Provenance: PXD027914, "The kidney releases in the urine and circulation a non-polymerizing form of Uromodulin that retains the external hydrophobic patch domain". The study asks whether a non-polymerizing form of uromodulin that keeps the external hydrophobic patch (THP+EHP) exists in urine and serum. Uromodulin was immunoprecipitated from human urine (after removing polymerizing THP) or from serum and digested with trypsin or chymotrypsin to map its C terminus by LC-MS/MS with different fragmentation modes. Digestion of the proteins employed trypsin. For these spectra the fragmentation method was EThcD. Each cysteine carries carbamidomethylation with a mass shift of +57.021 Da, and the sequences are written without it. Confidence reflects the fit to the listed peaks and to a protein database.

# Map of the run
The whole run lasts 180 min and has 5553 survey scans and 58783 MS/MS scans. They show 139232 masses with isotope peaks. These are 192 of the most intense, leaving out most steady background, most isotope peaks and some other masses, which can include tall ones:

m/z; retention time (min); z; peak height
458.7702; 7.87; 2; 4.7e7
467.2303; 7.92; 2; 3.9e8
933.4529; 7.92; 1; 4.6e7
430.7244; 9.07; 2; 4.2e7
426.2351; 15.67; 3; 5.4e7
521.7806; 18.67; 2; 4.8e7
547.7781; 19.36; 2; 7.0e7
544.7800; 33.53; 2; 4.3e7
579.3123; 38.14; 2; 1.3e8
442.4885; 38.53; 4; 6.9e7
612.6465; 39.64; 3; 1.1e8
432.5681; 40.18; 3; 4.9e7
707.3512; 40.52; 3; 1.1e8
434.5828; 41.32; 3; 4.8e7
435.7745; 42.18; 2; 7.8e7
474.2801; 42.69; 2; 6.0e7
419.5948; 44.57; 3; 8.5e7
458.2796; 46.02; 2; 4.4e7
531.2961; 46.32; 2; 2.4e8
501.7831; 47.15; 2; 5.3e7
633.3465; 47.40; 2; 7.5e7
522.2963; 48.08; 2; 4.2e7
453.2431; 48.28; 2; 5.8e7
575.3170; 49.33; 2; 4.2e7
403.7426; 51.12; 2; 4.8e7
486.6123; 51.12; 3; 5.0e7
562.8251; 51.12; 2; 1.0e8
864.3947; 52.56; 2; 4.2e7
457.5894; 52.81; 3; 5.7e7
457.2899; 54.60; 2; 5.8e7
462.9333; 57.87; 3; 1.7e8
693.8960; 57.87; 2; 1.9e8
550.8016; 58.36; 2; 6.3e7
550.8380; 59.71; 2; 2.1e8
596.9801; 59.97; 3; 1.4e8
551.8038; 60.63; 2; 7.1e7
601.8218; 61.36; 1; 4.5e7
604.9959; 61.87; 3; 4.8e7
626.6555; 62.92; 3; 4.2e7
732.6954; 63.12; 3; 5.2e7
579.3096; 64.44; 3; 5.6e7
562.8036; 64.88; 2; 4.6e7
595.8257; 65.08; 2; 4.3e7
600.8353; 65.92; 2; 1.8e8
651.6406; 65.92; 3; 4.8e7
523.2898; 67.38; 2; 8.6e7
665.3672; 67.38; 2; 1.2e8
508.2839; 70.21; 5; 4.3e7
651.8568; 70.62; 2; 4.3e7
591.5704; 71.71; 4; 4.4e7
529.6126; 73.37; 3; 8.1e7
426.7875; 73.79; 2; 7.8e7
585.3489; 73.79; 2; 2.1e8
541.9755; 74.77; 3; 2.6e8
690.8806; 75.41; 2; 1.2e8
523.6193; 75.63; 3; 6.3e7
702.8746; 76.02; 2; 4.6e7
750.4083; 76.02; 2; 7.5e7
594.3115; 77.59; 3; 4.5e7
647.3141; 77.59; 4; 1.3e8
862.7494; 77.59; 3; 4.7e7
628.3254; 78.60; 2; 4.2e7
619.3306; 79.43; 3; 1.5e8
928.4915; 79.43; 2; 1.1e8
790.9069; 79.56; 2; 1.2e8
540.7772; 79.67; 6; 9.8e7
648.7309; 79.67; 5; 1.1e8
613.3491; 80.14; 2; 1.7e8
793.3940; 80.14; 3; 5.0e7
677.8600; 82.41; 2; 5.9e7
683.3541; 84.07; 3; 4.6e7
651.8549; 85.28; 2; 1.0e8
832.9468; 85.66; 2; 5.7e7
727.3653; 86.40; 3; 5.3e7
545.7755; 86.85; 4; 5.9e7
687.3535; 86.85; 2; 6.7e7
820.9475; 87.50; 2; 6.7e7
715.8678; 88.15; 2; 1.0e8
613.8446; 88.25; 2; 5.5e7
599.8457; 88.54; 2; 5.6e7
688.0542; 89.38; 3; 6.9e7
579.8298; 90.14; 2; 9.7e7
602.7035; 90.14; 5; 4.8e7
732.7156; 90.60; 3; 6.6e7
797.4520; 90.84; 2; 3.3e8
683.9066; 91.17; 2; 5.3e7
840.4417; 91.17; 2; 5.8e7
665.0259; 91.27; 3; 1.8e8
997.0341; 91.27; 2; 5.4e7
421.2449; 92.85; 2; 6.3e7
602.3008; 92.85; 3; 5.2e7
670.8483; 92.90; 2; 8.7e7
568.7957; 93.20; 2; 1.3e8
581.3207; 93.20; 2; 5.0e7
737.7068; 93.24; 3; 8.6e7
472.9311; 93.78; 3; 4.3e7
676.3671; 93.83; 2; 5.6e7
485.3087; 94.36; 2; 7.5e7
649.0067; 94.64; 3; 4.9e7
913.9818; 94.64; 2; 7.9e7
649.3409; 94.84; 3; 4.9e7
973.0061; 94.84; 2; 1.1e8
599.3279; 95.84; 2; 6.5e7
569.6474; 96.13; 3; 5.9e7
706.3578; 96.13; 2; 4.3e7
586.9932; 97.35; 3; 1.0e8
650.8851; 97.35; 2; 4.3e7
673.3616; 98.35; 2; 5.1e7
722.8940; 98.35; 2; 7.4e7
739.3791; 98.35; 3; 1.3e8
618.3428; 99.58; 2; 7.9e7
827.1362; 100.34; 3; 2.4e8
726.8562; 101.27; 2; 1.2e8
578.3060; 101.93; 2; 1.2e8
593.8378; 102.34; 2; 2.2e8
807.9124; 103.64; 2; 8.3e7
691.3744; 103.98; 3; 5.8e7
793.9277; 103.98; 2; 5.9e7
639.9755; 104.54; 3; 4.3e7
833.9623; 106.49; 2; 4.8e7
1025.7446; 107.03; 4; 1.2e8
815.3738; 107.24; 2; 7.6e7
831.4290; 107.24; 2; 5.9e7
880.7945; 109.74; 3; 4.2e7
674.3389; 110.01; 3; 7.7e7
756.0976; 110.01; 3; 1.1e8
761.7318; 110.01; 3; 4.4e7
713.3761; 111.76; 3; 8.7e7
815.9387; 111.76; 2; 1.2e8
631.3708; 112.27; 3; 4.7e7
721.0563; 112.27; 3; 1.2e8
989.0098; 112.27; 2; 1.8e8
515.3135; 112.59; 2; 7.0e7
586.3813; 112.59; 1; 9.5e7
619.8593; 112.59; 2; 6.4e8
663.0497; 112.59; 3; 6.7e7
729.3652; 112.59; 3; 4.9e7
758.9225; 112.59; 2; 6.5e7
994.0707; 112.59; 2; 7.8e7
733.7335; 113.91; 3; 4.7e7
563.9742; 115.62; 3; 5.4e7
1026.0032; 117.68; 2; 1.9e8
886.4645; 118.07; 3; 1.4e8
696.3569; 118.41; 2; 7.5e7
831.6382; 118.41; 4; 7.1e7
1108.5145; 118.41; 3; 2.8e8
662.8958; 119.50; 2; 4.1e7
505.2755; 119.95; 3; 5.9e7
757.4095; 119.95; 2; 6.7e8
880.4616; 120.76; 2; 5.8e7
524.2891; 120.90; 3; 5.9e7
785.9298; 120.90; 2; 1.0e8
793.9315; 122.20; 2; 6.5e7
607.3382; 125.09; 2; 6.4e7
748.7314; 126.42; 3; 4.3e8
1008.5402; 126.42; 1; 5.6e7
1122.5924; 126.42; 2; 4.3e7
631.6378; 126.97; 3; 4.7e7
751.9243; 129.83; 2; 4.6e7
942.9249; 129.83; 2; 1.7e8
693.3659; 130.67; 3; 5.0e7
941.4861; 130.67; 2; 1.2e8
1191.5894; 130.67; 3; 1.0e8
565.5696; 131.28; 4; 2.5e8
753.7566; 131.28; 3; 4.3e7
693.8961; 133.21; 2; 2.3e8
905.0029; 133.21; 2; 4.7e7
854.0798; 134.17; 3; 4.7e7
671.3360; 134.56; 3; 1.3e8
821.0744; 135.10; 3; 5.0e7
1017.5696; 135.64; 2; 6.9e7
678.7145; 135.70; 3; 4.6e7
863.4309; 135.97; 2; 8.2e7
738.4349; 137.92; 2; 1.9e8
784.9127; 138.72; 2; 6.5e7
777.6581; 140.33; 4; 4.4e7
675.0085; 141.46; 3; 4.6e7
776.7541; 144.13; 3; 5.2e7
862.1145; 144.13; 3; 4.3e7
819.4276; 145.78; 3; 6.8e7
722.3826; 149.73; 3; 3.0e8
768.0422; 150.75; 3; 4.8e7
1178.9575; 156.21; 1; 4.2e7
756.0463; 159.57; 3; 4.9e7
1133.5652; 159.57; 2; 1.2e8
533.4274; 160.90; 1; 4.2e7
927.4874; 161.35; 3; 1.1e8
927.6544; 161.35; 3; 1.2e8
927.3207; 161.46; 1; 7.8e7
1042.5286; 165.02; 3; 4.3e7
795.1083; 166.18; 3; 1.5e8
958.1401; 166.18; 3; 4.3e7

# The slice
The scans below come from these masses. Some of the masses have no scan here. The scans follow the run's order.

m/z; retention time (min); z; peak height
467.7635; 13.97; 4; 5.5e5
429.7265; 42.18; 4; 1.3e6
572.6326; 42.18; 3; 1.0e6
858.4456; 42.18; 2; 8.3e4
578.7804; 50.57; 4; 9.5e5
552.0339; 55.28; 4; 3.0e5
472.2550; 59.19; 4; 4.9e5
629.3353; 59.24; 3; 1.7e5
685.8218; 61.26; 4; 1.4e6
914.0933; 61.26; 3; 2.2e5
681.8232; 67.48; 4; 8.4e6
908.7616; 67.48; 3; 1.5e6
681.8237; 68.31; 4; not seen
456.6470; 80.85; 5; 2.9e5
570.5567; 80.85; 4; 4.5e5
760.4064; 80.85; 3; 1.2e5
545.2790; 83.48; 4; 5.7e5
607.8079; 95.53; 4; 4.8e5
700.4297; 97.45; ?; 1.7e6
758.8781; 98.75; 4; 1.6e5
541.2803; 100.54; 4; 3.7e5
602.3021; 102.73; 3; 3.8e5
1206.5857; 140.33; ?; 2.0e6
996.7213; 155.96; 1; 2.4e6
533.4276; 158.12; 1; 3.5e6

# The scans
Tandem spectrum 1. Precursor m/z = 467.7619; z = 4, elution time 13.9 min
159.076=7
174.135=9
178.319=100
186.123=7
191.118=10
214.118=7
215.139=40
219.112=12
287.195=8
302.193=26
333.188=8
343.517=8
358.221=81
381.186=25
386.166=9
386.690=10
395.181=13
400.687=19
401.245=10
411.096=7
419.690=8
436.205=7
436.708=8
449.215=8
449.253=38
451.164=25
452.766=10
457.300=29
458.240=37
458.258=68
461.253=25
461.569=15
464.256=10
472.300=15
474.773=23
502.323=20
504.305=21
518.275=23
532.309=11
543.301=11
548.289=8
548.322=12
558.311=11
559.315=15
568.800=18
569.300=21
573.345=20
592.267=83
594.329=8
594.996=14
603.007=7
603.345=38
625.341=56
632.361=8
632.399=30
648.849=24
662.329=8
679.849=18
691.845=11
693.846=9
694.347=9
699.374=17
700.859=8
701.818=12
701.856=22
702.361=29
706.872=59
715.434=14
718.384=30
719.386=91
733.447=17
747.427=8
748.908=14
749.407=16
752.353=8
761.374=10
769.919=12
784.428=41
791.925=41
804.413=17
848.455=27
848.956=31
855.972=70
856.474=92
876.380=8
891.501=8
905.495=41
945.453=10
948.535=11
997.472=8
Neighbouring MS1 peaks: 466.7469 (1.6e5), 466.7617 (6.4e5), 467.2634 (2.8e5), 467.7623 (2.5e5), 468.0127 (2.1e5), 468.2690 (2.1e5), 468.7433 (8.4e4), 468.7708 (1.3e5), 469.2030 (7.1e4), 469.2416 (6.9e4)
Marked peaks: z2 +KR at 287.195 | z4 +AV at 457.300 | z6 +LY at 733.447 | z8 +NT at 948.535 | z8²⁺ at 474.773 | z9²⁺ +H at 543.301 | z11²⁺ +NP at 648.849 | z12²⁺ +T at 699.374 | z13²⁺ +V at 748.908 | z15²⁺ +QA at 848.455 | c1 +R at 174.135 | c2 +Q at 302.193 | c4 +AV at 472.300 | c5 +T at 573.345 | c8²⁺ +NPH at 461.253 | c9²⁺ +N at 518.275 | c10²⁺ +T at 568.800 | c11²⁺ +L at 625.341 | c12²⁺ +Y at 706.872 | c14²⁺ +AV at 791.925 | c15²⁺ +K at 855.972 | b7-H2O at 749.407 | c10²⁺+i at 569.300 | z15²⁺+i at 848.956 | c15²⁺+i at 856.474
ID: RQAVTNPHNTLYAVKR
Assignment confidence: 99%

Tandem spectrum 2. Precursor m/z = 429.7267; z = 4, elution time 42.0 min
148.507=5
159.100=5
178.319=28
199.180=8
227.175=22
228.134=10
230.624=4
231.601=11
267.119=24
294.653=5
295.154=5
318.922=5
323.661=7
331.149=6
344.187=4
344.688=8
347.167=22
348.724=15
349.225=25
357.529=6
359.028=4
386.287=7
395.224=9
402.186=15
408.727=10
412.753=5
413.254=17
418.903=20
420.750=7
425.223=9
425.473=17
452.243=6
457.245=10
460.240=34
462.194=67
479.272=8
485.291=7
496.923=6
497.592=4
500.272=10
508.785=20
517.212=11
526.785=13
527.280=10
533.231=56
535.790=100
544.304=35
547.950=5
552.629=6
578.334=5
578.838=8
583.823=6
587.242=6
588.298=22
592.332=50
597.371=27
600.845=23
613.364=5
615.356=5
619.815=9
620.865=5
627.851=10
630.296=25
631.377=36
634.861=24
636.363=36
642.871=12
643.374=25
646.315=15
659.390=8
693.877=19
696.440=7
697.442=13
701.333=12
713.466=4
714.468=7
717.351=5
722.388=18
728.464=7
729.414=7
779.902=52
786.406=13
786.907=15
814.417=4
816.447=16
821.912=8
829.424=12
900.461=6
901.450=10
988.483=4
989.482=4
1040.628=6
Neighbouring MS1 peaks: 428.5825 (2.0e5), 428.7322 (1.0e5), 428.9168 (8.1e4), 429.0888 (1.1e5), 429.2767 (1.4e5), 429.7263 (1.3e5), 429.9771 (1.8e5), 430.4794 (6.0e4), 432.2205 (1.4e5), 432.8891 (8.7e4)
Marked peaks: y3 +GDR at 347.167 | y4 +D at 462.194 | y4²⁺ at 231.601 | y5 +A at 533.231 | y5²⁺ at 267.119 | y6 +L at 646.315 | y6²⁺ at 323.661 | y7 +A at 717.351 | y14³⁺ at 496.923 | z1 +R at 159.100 | z3 +GD at 331.149 | z5 +AD at 517.212 | z6 +L at 630.296 | z7 +A at 701.333 | z8 +I at 814.417 | z9 +S at 901.450 | z10 +S at 988.483 | z12²⁺ +LH at 619.815 | z15²⁺ +VPH at 786.406 | b2 +QV at 228.134 | b9²⁺ at 500.272 | b10²⁺ +A at 535.790 | b10³⁺ at 357.529 | b11²⁺ +L at 592.332 | b11³⁺ at 395.224 | b12²⁺ +A at 627.851 | b12³⁺ at 418.903 | b13³⁺ +D at 457.245 | c4 at 479.272 | c6 +LH at 729.414 | c7 +S at 816.447 | c7²⁺ at 408.727 | c8²⁺ +S at 452.243 | c9²⁺ +I at 508.785 | c10²⁺ +A at 544.304 | c11²⁺ +L at 600.845 | c12²⁺ +A at 636.363 | c13²⁺ +D at 693.877 | c14²⁺ +G at 722.388 | c15²⁺ +D at 779.902 | b10-H2O²⁺ at 526.785 | b10-NH3²⁺ at 527.280 | b11-NH3²⁺ at 583.823 | prec-H2O⁴⁺ at 425.223 | prec-NH3⁴⁺ at 425.473 | z15²⁺+i at 786.907 | z10+i at 989.482
ID: QVPHLHSSIALADGDR
Assignment confidence: 99%
Looks chimeric with: RVLDIVQPTDK (3+, m/z 428.58): y4 at 460.240 | y5 at 588.298 | b5 at 597.371 | b6 at 696.440

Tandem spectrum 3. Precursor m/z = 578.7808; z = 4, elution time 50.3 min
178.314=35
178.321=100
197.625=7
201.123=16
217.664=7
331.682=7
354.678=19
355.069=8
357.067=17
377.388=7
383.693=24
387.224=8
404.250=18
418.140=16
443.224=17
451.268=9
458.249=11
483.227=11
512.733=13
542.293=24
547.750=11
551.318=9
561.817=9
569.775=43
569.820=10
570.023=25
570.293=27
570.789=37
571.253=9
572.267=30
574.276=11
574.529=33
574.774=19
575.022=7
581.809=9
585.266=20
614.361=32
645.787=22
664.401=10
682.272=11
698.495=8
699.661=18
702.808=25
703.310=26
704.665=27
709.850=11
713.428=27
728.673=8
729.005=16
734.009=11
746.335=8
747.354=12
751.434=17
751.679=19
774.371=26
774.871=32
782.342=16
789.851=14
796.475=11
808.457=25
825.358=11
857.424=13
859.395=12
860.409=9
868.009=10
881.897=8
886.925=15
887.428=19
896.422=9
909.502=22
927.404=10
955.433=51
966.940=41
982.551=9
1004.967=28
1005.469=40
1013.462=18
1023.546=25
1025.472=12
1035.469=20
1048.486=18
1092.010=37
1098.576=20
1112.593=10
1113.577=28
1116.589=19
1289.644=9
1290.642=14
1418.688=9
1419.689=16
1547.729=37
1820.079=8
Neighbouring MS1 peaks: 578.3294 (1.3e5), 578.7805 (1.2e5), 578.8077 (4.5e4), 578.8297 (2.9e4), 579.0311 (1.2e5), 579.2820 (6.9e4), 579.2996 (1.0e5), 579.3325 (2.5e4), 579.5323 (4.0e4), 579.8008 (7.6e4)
Marked peaks: y9²⁺ at 585.266 | y13²⁺ at 789.851 | y18³⁺ at 704.665 | z6²⁺ at 383.693 | z8²⁺ +EE at 512.733 | z10²⁺ +HE at 645.787 | z11²⁺ +N at 702.808 | z14²⁺ +SGT at 825.358 | z15²⁺ +I at 881.897 | z16²⁺ +F at 955.433 | z17²⁺ +V at 1004.967 | z18²⁺ +S at 1048.486 | b2 +LS at 201.123 | b4 +SV at 387.224 | c4 at 404.250 | c5 +F at 551.318 | c6 +I at 664.401 | c7 +S at 751.434 | c8 +G at 808.457 | c9 +T at 909.502 | c10 +N at 1023.546 | c12 +HE at 1289.644 | c13 +E at 1418.688 | c13²⁺ at 709.850 | c14 +E at 1547.729 | c14²⁺ at 774.371 | c16²⁺ +QP at 886.925 | c17²⁺ +C at 966.940 | c18²⁺ +H at 1035.469 | c19²⁺ +L at 1092.010 | z8+H at 1025.472 | prec-H2O⁴⁺ at 574.276 | z11²⁺+i at 703.310 | c14²⁺+i at 774.871 | c16²⁺+i at 887.428 | z17²⁺+i at 1005.469 | c13+i at 1419.689
ID: LSSVFISGTNHEEEQPCHLK
Assignment confidence: 99%

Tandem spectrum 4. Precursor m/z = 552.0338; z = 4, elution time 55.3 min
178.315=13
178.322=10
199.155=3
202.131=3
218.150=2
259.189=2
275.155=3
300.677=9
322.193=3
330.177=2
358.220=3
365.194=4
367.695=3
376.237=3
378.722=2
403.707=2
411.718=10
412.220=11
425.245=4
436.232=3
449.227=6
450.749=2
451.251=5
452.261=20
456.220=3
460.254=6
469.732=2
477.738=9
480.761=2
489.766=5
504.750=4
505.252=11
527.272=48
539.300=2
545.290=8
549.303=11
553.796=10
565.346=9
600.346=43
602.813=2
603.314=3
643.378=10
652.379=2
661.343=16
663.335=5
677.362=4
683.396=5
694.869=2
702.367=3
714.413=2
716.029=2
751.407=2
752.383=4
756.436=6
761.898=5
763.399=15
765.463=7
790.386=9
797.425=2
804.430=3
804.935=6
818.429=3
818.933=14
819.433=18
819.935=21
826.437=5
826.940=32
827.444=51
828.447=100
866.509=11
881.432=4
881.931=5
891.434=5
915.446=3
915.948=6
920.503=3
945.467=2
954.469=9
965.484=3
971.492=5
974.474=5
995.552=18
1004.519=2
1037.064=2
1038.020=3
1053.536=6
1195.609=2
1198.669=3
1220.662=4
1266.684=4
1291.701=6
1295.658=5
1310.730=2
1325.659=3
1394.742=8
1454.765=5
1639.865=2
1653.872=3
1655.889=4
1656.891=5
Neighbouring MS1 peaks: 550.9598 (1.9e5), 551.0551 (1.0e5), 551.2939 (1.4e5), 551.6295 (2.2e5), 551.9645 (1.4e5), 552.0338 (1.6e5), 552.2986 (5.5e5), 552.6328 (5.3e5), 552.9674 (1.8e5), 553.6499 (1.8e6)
Marked peaks: none made
ID: not identified

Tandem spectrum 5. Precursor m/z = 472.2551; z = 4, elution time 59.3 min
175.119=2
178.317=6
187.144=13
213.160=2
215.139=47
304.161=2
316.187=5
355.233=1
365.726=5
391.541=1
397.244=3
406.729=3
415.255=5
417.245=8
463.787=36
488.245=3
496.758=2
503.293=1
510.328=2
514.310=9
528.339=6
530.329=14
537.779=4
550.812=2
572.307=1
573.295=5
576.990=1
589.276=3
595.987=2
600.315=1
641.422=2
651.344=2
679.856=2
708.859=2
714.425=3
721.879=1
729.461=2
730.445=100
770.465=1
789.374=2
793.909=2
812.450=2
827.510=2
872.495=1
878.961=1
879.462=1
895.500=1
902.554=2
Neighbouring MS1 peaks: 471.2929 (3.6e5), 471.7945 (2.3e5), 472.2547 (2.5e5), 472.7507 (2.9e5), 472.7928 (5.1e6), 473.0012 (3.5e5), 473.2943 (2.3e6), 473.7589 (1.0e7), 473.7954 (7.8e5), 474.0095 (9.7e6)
Marked peaks: y8 at 812.450 | y8²⁺ at 406.729 | z6 at 600.315 | z9 +VPV at 895.500 | b8²⁺ at 488.245 | b9²⁺ +V at 537.779 | c8²⁺ at 496.758 | c16²⁺ at 878.961 | c16²⁺+i at 879.462
ID: HQQHSMILVPVDTPGVK
Assignment confidence: 90%
Looks chimeric with: TITVLIER (2+, m/z 472.79): y1 at 175.119 | b2 at 215.139 | y2 at 304.161 | b3 at 316.187 | b4 at 415.255 | y3 at 417.245 | b5 at 528.339 | y4 at 530.329 | b6 at 641.422 | y6 at 730.445 | b7 at 770.465

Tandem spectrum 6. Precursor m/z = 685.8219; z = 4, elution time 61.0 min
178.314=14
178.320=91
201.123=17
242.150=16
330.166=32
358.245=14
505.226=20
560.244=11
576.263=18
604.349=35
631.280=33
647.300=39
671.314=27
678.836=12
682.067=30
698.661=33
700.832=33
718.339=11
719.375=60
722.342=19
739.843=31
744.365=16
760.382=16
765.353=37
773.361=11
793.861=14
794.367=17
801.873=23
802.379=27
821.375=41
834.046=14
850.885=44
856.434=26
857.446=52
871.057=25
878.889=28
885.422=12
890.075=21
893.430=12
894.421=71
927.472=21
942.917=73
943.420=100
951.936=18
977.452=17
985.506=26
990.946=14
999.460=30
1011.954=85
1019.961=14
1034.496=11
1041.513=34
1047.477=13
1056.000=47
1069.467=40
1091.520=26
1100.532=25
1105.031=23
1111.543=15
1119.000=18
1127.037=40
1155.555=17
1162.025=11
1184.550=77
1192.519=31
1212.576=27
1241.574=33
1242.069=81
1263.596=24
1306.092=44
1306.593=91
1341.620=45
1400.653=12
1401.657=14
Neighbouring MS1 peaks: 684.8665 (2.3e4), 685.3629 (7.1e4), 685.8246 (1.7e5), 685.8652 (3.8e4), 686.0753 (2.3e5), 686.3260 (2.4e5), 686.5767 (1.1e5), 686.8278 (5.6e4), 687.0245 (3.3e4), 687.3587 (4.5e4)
Marked peaks: y4 at 505.226 | y5 +A at 576.263 | y6 +A at 647.300 | y7 +I at 760.382 | y13²⁺ at 773.361 | y14²⁺ +G at 801.873 | y18²⁺ at 1019.961 | z5 at 560.244 | z6 +A at 631.280 | z7 +I at 744.365 | z8 +L at 857.446 | z9 +Q at 985.506 | z10 +D at 1100.532 | z11 +Y at 1263.596 | z12 +H at 1400.653 | z12²⁺ at 700.832 | z13²⁺ +E at 765.353 | z14²⁺ +G at 793.861 | z15²⁺ +N at 850.885 | z17²⁺ +AN at 943.420 | z18²⁺ +H at 1011.954 | z19²⁺ +D at 1069.467 | z20²⁺ +V at 1119.000 | z21²⁺ +M[+15.9949] at 1192.519 | b2 +IQ at 242.150 | b17²⁺ at 990.946 | b18³⁺ +I at 698.661 | b19³⁺ +A at 722.342 | c3 +IQV at 358.245 | c5 +M[+15.9949]V at 604.349 | c6 +D at 719.375 | c7 +H at 856.434 | c8 +A at 927.472 | c9 +N at 1041.513 | c10 +N at 1155.555 | c11 +G at 1212.576 | c12 +E at 1341.620 | c12²⁺ at 671.314 | c13²⁺ +H at 739.843 | c14²⁺ +Y at 821.375 | c15²⁺ +D at 878.889 | c16²⁺ +Q at 942.917 | c17²⁺ +L at 999.460 | c18²⁺ +I at 1056.000 | c19²⁺ +A at 1091.520 | c20²⁺ +A at 1127.037 | c21²⁺ +D at 1184.550 | c22²⁺ +N at 1241.574 | c23²⁺ +E at 1306.092 | c23³⁺ at 871.057 | z12+H at 1401.657 | b12-H2O at 1306.593 | z14²⁺+i at 794.367 | y14²⁺+i at 802.379 | c22²⁺+i at 1242.069
ID: IQVM[+15.9949]VDHANNGEHYDQLIAADNEK
Assignment confidence: 99%

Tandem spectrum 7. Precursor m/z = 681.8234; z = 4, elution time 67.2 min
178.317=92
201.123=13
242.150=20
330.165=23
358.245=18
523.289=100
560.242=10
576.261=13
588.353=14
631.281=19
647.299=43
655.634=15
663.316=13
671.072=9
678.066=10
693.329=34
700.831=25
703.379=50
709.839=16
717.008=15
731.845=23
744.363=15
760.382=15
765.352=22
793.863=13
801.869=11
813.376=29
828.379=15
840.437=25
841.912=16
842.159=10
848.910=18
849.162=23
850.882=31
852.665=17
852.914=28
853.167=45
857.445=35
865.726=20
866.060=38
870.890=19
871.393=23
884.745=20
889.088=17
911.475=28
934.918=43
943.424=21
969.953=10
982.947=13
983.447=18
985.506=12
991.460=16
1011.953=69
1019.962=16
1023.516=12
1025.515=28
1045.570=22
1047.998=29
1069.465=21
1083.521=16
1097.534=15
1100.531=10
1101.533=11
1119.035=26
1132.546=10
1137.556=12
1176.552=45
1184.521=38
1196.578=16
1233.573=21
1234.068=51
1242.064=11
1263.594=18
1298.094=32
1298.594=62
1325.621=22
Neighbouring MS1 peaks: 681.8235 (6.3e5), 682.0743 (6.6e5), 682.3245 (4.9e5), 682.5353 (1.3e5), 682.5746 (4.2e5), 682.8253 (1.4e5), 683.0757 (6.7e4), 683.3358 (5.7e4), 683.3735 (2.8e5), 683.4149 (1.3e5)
Against scan 6, this peptide measures about 15.99 Da lighter. The peaks in common include scan 6's z11, z12²⁺, z13²⁺, z14²⁺, z15²⁺, z17²⁺, z18²⁺ and z19²⁺. Shifted by that mass, divided by the ion's charge: that scan's b17²⁺ to 982.947, b18³⁺ to 693.329, b19³⁺ to 717.008, c5 to 588.353, c6 to 703.379.
Marked peaks: y5 at 576.261 | y6 +A at 647.299 | y7 +I at 760.382 | y14²⁺ at 801.869 | y18²⁺ at 1019.962 | y22²⁺ at 1242.064 | y22³⁺ at 828.379 | z5 at 560.242 | z6 +A at 631.281 | z7 +I at 744.363 | z8 +L at 857.445 | z9 +Q at 985.506 | z10 +D at 1100.531 | z11 +Y at 1263.594 | z12²⁺ +H at 700.831 | z13²⁺ +E at 765.352 | z14²⁺ +G at 793.863 | z15²⁺ +N at 850.882 | z17²⁺ +AN at 943.424 | z18²⁺ +H at 1011.953 | z19²⁺ +D at 1069.465 | z21²⁺ +MV at 1184.521 | b2 +IQ at 242.150 | b17²⁺ at 982.947 | b17³⁺ at 655.634 | b18³⁺ +I at 693.329 | b19³⁺ +A at 717.008 | c3 +IQV at 358.245 | c5 +MV at 588.353 | c6 +D at 703.379 | c7 +H at 840.437 | c8 +A at 911.475 | c9 +N at 1025.515 | c11 +NG at 1196.578 | c12 +E at 1325.621 | c12²⁺ at 663.316 | c13²⁺ +H at 731.845 | c14²⁺ +Y at 813.376 | c15²⁺ +D at 870.890 | c16²⁺ +Q at 934.918 | c17²⁺ +L at 991.460 | c18²⁺ +I at 1047.998 | c19²⁺ +A at 1083.521 | c20²⁺ +A at 1119.035 | c21²⁺ +D at 1176.552 | c22²⁺ +N at 1233.573 | c23²⁺ +E at 1298.094 | c23³⁺ at 865.726 | z10+H at 1101.533 | c23³⁺+i at 866.060 | c15²⁺+i at 871.393 | b17²⁺+i at 983.447 | c22²⁺+i at 1234.068 | c23²⁺+i at 1298.594
ID: IQVMVDHANNGEHYDQLIAADNEK
Assignment confidence: 99%

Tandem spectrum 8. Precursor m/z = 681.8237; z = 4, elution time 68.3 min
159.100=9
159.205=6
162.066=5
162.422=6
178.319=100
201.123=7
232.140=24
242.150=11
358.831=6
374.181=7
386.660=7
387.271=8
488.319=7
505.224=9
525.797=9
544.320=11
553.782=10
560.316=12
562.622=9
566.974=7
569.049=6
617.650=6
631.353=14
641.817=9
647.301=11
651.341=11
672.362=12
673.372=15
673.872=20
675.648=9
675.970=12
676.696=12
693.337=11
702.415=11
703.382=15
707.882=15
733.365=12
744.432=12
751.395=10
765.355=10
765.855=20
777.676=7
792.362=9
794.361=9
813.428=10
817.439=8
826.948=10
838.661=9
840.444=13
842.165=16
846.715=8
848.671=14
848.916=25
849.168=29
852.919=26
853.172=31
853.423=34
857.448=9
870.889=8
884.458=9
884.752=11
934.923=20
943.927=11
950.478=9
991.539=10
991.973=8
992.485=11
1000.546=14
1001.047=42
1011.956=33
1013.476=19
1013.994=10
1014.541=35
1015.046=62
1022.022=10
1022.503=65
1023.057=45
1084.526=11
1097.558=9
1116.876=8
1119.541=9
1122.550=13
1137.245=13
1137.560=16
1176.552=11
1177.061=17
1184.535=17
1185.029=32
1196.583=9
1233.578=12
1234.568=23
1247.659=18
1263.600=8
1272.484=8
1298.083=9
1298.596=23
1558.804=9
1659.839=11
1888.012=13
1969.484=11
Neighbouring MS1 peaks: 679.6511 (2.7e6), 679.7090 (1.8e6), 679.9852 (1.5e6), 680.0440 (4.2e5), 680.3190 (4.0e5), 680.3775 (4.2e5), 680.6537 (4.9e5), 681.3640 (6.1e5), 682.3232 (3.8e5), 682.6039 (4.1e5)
The same precursor as scan 7. Shared peaks include that scan's c22²⁺, c23²⁺, y6, z8, z11, z13²⁺, z18²⁺ and z21²⁺.
Marked peaks: y4 at 505.224 | y6 +AA at 647.301 | z3 +NEK at 374.181 | z8 at 857.448 | z11 +YDQ at 1263.600 | z13²⁺ +EH at 765.355 | z18²⁺ at 1011.956 | z21²⁺ +MVD at 1184.535 | b2 +IQ at 242.150 | b10 at 1122.550 | b18³⁺ at 693.337 | c6 at 703.382 | c7 +H at 840.444 | c11 at 1196.583 | c15²⁺ at 870.889 | c16²⁺ +Q at 934.923 | c21²⁺ at 1176.552 | c22²⁺ +N at 1233.578 | c23²⁺ +E at 1298.083 | c21²⁺+i at 1177.061 | z21²⁺+i at 1185.029 | c23²⁺+i at 1298.596
ID: IQVMVDHANNGEHYDQLIAADNEK
Assignment confidence: 99%

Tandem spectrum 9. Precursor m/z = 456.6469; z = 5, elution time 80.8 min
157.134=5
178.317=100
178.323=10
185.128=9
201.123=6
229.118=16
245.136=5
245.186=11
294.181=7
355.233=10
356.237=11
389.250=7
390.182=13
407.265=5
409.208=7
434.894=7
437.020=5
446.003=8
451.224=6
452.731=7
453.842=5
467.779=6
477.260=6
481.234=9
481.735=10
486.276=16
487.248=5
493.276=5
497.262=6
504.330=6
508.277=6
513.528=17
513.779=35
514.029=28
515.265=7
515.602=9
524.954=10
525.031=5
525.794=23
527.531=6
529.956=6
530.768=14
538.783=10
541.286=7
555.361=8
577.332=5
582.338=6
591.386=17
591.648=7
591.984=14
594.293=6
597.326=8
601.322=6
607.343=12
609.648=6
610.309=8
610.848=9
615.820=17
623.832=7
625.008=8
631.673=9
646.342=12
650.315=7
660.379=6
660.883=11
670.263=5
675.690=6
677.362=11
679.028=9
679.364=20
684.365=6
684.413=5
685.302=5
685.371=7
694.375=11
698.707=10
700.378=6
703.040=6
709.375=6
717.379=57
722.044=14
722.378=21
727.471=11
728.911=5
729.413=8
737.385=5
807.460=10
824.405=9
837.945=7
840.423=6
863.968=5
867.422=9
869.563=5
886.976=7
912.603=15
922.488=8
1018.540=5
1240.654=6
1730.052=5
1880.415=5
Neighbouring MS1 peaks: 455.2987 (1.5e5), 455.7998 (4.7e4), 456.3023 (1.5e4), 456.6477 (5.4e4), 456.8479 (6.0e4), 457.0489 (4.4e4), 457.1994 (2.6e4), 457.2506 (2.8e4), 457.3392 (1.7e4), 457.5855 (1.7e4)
Marked peaks: y8 at 840.423 | y10²⁺ +VH at 538.783 | y12²⁺ +LG at 623.832 | y14³⁺ +DK at 497.262 | y19³⁺ at 684.365 | z3 +GGK at 245.136 | z6 +EHV at 610.309 | z7 +V at 709.375 | z8 +D at 824.405 | z9²⁺ +H at 481.234 | z10²⁺ +V at 530.768 | z12²⁺ +LG at 615.820 | z14²⁺ +DK at 737.385 | z17²⁺ +VSL at 886.976 | z17³⁺ at 591.648 | z19³⁺ +YV at 679.028 | z20³⁺ +E at 722.044 | b2 +VE at 229.118 | c3 +VEY at 409.208 | c4 +V at 508.277 | c5 +V at 607.343 | c6 +S at 694.375 | c7 +L at 807.460 | c8 +D at 922.488 | c9²⁺ +K at 525.794 | c10²⁺ +L at 582.338 | c11²⁺ +G at 610.848 | c12²⁺ +V at 660.379 | c13²⁺ +H at 728.911 | c13³⁺ at 486.276 | c17³⁺ at 646.342 | c18²⁺ +V at 1018.540 | c18³⁺ at 679.364 | c20³⁺ +GG at 717.379 | a2 at 201.123 | z9²⁺+i at 481.735 | z17³⁺+i at 591.984 | z20³⁺+i at 722.378 | c13²⁺+i at 729.413
ID: VEYVVSLDKLGVHDVEHVGGK
Assignment confidence: 99%

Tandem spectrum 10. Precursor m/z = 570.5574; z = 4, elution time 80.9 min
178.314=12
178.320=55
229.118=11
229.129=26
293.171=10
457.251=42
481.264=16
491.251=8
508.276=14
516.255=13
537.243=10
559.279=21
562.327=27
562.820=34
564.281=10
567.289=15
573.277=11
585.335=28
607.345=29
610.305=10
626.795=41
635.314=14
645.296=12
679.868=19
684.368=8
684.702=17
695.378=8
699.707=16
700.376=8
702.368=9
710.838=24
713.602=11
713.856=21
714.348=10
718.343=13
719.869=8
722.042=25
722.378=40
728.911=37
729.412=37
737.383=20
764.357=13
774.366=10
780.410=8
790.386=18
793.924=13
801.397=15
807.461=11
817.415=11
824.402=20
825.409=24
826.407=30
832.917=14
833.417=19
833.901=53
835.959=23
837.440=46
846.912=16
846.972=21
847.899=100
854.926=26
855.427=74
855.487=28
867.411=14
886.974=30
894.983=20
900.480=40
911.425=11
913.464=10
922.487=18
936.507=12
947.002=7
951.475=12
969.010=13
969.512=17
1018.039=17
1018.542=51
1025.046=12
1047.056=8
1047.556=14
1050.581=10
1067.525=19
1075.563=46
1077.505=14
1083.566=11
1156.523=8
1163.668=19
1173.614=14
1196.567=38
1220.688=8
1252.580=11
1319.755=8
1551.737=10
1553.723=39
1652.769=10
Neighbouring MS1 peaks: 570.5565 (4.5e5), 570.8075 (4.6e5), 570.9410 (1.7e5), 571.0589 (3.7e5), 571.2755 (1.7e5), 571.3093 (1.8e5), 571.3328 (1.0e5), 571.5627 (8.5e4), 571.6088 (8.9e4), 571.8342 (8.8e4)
Same neutral mass as scan 9, in a different charge state and at about the same time. Shared peaks include scan 9's c13²⁺, c18²⁺, y19³⁺, z6, z8, z14²⁺, z17²⁺ and z20³⁺.
Marked peaks: y11²⁺ at 567.289 | y17²⁺ at 894.983 | y19³⁺ +YV at 684.368 | z5 at 481.264 | z6 +E at 610.305 | z8 +DV at 824.402 | z11²⁺ +GVH at 559.279 | z13²⁺ +KL at 679.868 | z14²⁺ +D at 737.383 | z15²⁺ +L at 793.924 | z16²⁺ +S at 837.440 | z17²⁺ +V at 886.974 | z18²⁺ +V at 936.507 | z19²⁺ +Y at 1018.039 | z20³⁺ +E at 722.042 | b2 +VE at 229.118 | b4 +YV at 491.251 | c4 at 508.276 | c5 +V at 607.345 | c7 +SL at 807.461 | c8 +D at 922.487 | c9 +K at 1050.581 | c10 +L at 1163.668 | c11 +G at 1220.688 | c12 +V at 1319.755 | c13²⁺ +H at 728.911 | c15²⁺ +DV at 835.959 | c16²⁺ +E at 900.480 | c17²⁺ +H at 969.010 | c18²⁺ +V at 1018.542 | c19²⁺ +G at 1047.056 | c20²⁺ +G at 1075.563 | z8+H at 825.409 | y19³⁺+i at 684.702 | z20³⁺+i at 722.378 | c13²⁺+i at 729.412 | c17²⁺+i at 969.512 | c19²⁺+i at 1047.556
ID: VEYVVSLDKLGVHDVEHVGGK
Assignment confidence: 99%

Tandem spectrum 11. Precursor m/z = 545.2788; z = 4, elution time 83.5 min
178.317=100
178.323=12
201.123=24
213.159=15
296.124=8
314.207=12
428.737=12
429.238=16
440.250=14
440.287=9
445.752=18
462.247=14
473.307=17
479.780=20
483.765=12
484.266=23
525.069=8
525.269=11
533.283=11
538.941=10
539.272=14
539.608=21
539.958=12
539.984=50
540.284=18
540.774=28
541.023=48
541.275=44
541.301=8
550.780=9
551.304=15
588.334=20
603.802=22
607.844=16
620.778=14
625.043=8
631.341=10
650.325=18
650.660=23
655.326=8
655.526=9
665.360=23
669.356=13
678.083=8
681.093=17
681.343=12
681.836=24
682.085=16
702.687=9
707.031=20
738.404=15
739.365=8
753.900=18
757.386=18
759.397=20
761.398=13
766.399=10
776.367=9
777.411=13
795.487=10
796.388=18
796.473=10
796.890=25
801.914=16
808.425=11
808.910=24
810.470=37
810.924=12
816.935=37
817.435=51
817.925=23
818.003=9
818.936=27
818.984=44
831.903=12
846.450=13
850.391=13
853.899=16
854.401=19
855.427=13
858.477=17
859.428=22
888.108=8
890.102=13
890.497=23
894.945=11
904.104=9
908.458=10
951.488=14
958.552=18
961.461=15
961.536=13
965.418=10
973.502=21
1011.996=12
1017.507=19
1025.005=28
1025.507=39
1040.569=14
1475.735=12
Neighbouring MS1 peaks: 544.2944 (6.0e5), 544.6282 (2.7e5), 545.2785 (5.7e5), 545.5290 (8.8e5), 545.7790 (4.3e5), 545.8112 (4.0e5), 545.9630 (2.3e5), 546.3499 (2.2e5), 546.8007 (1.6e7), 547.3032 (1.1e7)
Marked peaks: y18²⁺ at 1025.507 | z4 at 462.247 | z8 at 850.391 | z9 +D at 965.418 | z11²⁺ +KL at 603.802 | z13²⁺ +RD at 739.365 | z14²⁺ +N at 796.388 | z15²⁺ +D at 853.899 | z18²⁺ +ILT at 1017.507 | c4 at 473.307 | c5 +D at 588.334 | c7 +NR at 858.477 | c8 +D at 973.502 | c9²⁺ +K at 551.304 | c10²⁺ +L at 607.844 | c11²⁺ +D at 665.360 | c13²⁺ +AM at 766.399 | c14²⁺ +A at 801.914 | c15²⁺ +D at 859.428 | c16²⁺ +A at 894.945 | c17²⁺ +L at 951.488 | c18²⁺ +M[+15.9949] at 1025.005 | y13-H2O at 1475.735 | prec-H2O⁴⁺ at 540.774 | prec-NH3⁴⁺ at 541.023 | prec-NH3⁴⁺+i at 541.275 | z14²⁺+i at 796.890 | z15²⁺+i at 854.401
ID: QILTDNRDKLDAMADALM[+15.9949]K
Assignment confidence: 99%

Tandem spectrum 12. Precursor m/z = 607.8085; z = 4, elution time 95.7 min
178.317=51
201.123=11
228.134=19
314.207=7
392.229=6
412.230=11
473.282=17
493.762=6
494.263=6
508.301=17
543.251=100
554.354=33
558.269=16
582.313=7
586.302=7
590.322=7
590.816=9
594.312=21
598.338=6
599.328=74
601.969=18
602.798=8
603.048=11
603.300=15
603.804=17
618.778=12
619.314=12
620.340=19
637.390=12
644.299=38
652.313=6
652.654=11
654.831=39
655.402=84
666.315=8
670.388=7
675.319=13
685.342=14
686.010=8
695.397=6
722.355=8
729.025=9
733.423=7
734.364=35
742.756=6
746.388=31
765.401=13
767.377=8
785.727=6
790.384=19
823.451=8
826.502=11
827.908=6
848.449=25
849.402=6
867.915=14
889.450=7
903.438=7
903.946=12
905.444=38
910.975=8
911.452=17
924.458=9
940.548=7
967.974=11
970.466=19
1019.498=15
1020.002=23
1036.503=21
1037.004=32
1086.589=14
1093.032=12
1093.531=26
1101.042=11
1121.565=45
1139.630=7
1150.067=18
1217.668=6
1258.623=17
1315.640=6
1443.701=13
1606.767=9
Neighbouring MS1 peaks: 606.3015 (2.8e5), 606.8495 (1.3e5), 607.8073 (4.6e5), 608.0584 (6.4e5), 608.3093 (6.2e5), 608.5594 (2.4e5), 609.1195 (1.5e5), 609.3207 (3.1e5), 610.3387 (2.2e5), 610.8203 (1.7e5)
Marked peaks: y10²⁺ at 594.312 | y16³⁺ at 652.313 | y17³⁺ +V at 685.342 | y18²⁺ +F at 1101.042 | y18³⁺ at 734.364 | z5 at 582.313 | z6 +L at 695.397 | z7 +Q at 823.451 | z7²⁺ at 412.230 | z8²⁺ +Y at 493.762 | z10²⁺ +GQ at 586.302 | z11²⁺ +H at 654.831 | z15²⁺ at 905.444 | z17²⁺ +VE at 1019.498 | z18²⁺ +F at 1093.032 | z18³⁺ at 729.025 | b2 +LN at 228.134 | c3 +LNF at 392.229 | c5 +VE at 620.340 | c6 +L at 733.423 | c7 +D at 848.449 | c9 +CL at 1121.565 | c10 +H at 1258.623 | c11 +G at 1315.640 | c12 +Q at 1443.701 | c12²⁺ at 722.355 | c13 +Y at 1606.767 | c14²⁺ +Q at 867.915 | c15²⁺ +L at 924.458 | c16²⁺ +S at 967.974 | c17²⁺ +H at 1036.503 | c18²⁺ +N at 1093.531 | c19²⁺ +L at 1150.067 | prec-H2O⁴⁺ at 603.300 | z8²⁺+i at 494.263 | z17²⁺+i at 1020.002 | c17²⁺+i at 1037.004
ID: LNFVELDCLHGQYQLSHNLK
Assignment confidence: 99%

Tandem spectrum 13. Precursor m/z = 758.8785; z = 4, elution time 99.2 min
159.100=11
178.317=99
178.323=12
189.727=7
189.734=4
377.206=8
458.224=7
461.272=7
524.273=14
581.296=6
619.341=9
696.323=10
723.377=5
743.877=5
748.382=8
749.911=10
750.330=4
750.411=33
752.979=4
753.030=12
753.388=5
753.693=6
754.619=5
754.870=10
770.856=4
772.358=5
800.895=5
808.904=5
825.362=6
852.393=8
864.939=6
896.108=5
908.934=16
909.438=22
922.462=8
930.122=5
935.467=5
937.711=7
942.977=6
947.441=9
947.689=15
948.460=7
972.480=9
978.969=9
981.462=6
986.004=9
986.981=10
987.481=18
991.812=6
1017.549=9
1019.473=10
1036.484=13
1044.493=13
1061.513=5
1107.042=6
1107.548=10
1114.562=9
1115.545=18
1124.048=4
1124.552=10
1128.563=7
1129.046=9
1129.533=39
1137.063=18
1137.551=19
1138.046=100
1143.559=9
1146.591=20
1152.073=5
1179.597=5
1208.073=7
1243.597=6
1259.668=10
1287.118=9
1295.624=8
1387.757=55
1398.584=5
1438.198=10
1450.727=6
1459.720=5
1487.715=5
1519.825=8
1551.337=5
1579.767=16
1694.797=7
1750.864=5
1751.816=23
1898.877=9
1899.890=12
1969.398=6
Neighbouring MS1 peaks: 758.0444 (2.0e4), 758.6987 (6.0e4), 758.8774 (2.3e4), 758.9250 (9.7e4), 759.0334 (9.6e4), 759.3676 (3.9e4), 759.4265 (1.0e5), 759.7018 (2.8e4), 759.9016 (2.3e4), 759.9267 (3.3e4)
Marked peaks: y14²⁺ at 808.904 | z1 +R at 159.100 | z13²⁺ at 743.877 | z14²⁺ +N at 800.895 | z17²⁺ +KLE at 986.004 | z20²⁺ +EGE at 1143.559 | z21²⁺ +E at 1208.073 | z22²⁺ +A at 1243.597 | z23²⁺ +S at 1287.118 | z24³⁺ +L at 896.108 | z26³⁺ +QT at 972.480 | b18²⁺ at 987.481 | c4 at 461.272 | c6 +SA at 619.341 | c7 +E at 748.382 | c26²⁺ at 1438.198 | b18-NH3²⁺ at 978.969 | prec-NH3⁴⁺ at 754.619 | prec-NH3⁴⁺+i at 754.870
ID: TQTLSAEEGEKLENLAQMEAAQDELKR
Assignment confidence: 85%

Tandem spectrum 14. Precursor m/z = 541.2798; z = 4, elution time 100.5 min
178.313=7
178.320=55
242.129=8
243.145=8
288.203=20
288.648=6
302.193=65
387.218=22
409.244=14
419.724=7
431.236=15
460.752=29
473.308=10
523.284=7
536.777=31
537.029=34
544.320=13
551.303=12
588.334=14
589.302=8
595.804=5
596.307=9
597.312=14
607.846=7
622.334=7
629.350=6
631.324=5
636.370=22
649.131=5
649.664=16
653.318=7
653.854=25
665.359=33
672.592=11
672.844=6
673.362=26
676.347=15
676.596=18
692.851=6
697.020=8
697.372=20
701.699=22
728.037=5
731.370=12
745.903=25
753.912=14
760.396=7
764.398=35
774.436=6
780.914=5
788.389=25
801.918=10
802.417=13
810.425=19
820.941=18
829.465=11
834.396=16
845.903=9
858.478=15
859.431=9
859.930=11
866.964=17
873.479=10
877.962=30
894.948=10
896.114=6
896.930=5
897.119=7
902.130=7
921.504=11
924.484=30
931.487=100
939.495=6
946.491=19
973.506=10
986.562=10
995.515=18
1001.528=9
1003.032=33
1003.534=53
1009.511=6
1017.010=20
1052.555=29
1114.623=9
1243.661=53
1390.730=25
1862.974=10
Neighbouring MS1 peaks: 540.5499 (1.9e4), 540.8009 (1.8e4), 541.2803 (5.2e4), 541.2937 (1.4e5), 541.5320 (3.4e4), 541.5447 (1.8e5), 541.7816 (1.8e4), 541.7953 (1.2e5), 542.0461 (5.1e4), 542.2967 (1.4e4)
Compared with scan 11, the neutral mass is about 16.00 Da lighter. Shared peaks include scan 11's c7, c8, c9²⁺, c10²⁺, c11²⁺, c14²⁺, c15²⁺ and c16²⁺. Shifted by that mass, divided by the ion's charge: scan 11's c18²⁺ to 1017.010, z8 to 834.396, z11²⁺ to 595.804, z13²⁺ to 731.370, z14²⁺ to 788.389.
Marked peaks: z8 at 834.396 | z11²⁺ +KLD at 595.804 | z12²⁺ +D at 653.318 | z13²⁺ +R at 731.370 | z14²⁺ +N at 788.389 | z15²⁺ +D at 845.903 | z18²⁺ +ILT at 1009.511 | c4 at 473.308 | c5 +D at 588.334 | c7 +NR at 858.478 | c8 +D at 973.506 | c9²⁺ +K at 551.303 | c10²⁺ +L at 607.846 | c11²⁺ +D at 665.359 | c14²⁺ +AMA at 801.918 | c15²⁺ +D at 859.431 | c16²⁺ +A at 894.948 | c18²⁺ +LM at 1017.010 | prec-H2O⁴⁺ at 536.777 | prec-H2O⁴⁺+i at 537.029 | c14²⁺+i at 802.417 | c15²⁺+i at 859.930
ID: QILTDNRDKLDAMADALMK
Assignment confidence: 99%

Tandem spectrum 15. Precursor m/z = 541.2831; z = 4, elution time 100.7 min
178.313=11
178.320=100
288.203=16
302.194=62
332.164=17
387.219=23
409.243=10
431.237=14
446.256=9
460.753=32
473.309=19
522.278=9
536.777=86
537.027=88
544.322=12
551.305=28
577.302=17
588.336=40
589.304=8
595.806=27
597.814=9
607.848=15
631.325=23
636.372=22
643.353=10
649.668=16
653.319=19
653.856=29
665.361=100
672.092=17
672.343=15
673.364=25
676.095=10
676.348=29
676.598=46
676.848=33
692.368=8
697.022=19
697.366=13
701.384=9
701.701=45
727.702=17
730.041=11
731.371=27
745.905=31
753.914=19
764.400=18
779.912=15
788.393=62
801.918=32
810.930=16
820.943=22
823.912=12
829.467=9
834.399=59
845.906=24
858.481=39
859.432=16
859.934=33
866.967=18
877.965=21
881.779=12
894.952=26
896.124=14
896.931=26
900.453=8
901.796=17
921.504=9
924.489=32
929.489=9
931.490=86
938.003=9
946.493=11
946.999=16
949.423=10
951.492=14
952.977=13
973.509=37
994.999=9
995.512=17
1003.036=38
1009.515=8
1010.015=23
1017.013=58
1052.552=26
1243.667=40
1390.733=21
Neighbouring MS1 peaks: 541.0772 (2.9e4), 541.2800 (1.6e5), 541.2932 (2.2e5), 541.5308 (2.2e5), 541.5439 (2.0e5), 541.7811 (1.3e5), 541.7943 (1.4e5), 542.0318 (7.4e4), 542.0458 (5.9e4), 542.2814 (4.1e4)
Same precursor as scan 14 and at about the same time. Shared peaks include that scan's c18²⁺, z8, z11²⁺, z12²⁺, z13²⁺, z14²⁺, z15²⁺ and z18²⁺.
Marked peaks: y5 at 577.302 | z4 at 446.256 | z8 at 834.399 | z9 +D at 949.423 | z11²⁺ +KL at 595.806 | z12²⁺ +D at 653.319 | z13²⁺ +R at 731.371 | z14²⁺ +N at 788.393 | z15²⁺ +D at 845.906 | z17²⁺ +LT at 952.977 | z18²⁺ +I at 1009.515 | b12²⁺ at 692.368 | c4 at 473.309 | c5 +D at 588.336 | c7 +NR at 858.481 | c8 +D at 973.509 | c9²⁺ +K at 551.305 | c10²⁺ +L at 607.848 | c11²⁺ +D at 665.361 | c14²⁺ +AMA at 801.918 | c15²⁺ +D at 859.432 | c16²⁺ +A at 894.952 | c17²⁺ +L at 951.492 | c18²⁺ +M at 1017.013 | prec-H2O⁴⁺ at 536.777 | prec-NH3⁴⁺ at 537.027 | c15²⁺+i at 859.934
ID: QILTDNRDKLDAMADALMK
Assignment confidence: 90%

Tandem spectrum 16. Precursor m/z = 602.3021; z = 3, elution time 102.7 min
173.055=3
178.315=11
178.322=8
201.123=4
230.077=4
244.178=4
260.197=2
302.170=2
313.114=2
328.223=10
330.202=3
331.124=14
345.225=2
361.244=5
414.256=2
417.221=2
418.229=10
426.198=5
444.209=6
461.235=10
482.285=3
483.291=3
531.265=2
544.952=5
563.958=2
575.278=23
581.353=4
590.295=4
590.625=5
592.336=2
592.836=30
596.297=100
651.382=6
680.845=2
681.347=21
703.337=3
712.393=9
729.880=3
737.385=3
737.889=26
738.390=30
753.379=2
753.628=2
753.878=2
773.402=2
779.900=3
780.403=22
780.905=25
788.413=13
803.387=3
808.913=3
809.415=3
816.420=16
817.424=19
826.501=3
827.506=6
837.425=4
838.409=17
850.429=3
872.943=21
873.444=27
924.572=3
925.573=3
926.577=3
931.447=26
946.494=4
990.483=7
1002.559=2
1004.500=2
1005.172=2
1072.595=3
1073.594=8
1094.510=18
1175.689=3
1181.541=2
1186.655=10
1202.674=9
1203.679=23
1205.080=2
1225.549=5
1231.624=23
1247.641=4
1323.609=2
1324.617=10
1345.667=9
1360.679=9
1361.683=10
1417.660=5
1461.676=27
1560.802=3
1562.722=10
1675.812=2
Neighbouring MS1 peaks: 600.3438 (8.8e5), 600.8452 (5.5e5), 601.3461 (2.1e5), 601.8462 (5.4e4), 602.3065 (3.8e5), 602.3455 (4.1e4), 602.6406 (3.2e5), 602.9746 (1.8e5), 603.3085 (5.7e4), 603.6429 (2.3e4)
Marked peaks: y2 +LK at 260.197 | y3 +T at 361.244 | y10 at 1247.641 | y11 +N at 1361.683 | y11²⁺ at 681.347 | y12²⁺ +I at 737.889 | y13²⁺ +T at 788.413 | y14³⁺ +G at 544.952 | y15³⁺ +G at 563.958 | z2 +LK at 244.178 | z3 +T at 345.225 | z4 +H at 482.285 | z5 +V at 581.353 | z6 +M at 712.393 | z8 +DY at 990.483 | z10 +QI at 1231.624 | z11 +N at 1345.667 | z12²⁺ +I at 729.880 | z13²⁺ +T at 780.403 | z14²⁺ +G at 808.913 | z15²⁺ +G at 837.425 | b2 +DG at 173.055 | b3 +G at 230.077 | b4 +T at 331.124 | b5 +I at 444.209 | c5 at 461.235 | c6 +N at 575.278 | c7 +Q at 703.337 | c8 +I at 816.420 | c9 +D at 931.447 | c10 +Y at 1094.510 | c11 +M at 1225.549 | c12 +V at 1324.617 | c13 +H at 1461.676 | c14 +T at 1562.722 | c15 +L at 1675.812 | c15²⁺ at 838.409 | y13-NH3²⁺ at 779.900 | z4+H at 483.291 | z13+H at 1560.802 | b4-H2O at 313.114 | b5-H2O at 426.198 | c12-H at 1323.609 | prec-H2O³⁺ at 596.297 | y12²⁺+i at 738.390 | z13²⁺+i at 780.905 | z14²⁺+i at 809.415
ID: DGGTINQIDYMVHTLK
Assignment confidence: 99%

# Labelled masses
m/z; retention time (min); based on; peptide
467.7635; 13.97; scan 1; RQAVTNPHNTLYAVKR
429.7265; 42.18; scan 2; QVPHLHSSIALADGDR
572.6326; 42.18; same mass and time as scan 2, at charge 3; QVPHLHSSIALADGDR
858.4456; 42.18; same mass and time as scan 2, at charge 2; QVPHLHSSIALADGDR
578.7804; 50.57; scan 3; LSSVFISGTNHEEEQPCHLK
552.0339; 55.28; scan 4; unknown
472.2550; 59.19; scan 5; HQQHSMILVPVDTPGVK
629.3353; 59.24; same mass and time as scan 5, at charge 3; HQQHSMILVPVDTPGVK
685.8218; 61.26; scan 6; IQVM[+15.9949]VDHANNGEHYDQLIAADNEK
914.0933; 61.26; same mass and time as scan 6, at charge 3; IQVM[+15.9949]VDHANNGEHYDQLIAADNEK
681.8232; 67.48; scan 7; IQVMVDHANNGEHYDQLIAADNEK
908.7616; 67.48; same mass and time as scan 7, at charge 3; IQVMVDHANNGEHYDQLIAADNEK
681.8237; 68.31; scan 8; IQVMVDHANNGEHYDQLIAADNEK
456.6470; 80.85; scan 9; VEYVVSLDKLGVHDVEHVGGK
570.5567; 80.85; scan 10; VEYVVSLDKLGVHDVEHVGGK
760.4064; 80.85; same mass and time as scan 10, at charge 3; VEYVVSLDKLGVHDVEHVGGK
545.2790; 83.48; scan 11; QILTDNRDKLDAMADALM[+15.9949]K
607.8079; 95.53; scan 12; LNFVELDCLHGQYQLSHNLK
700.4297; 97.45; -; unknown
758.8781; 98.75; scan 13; TQTLSAEEGEKLENLAQMEAAQDELKR
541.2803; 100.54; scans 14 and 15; QILTDNRDKLDAMADALMK
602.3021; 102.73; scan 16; DGGTINQIDYMVHTLK
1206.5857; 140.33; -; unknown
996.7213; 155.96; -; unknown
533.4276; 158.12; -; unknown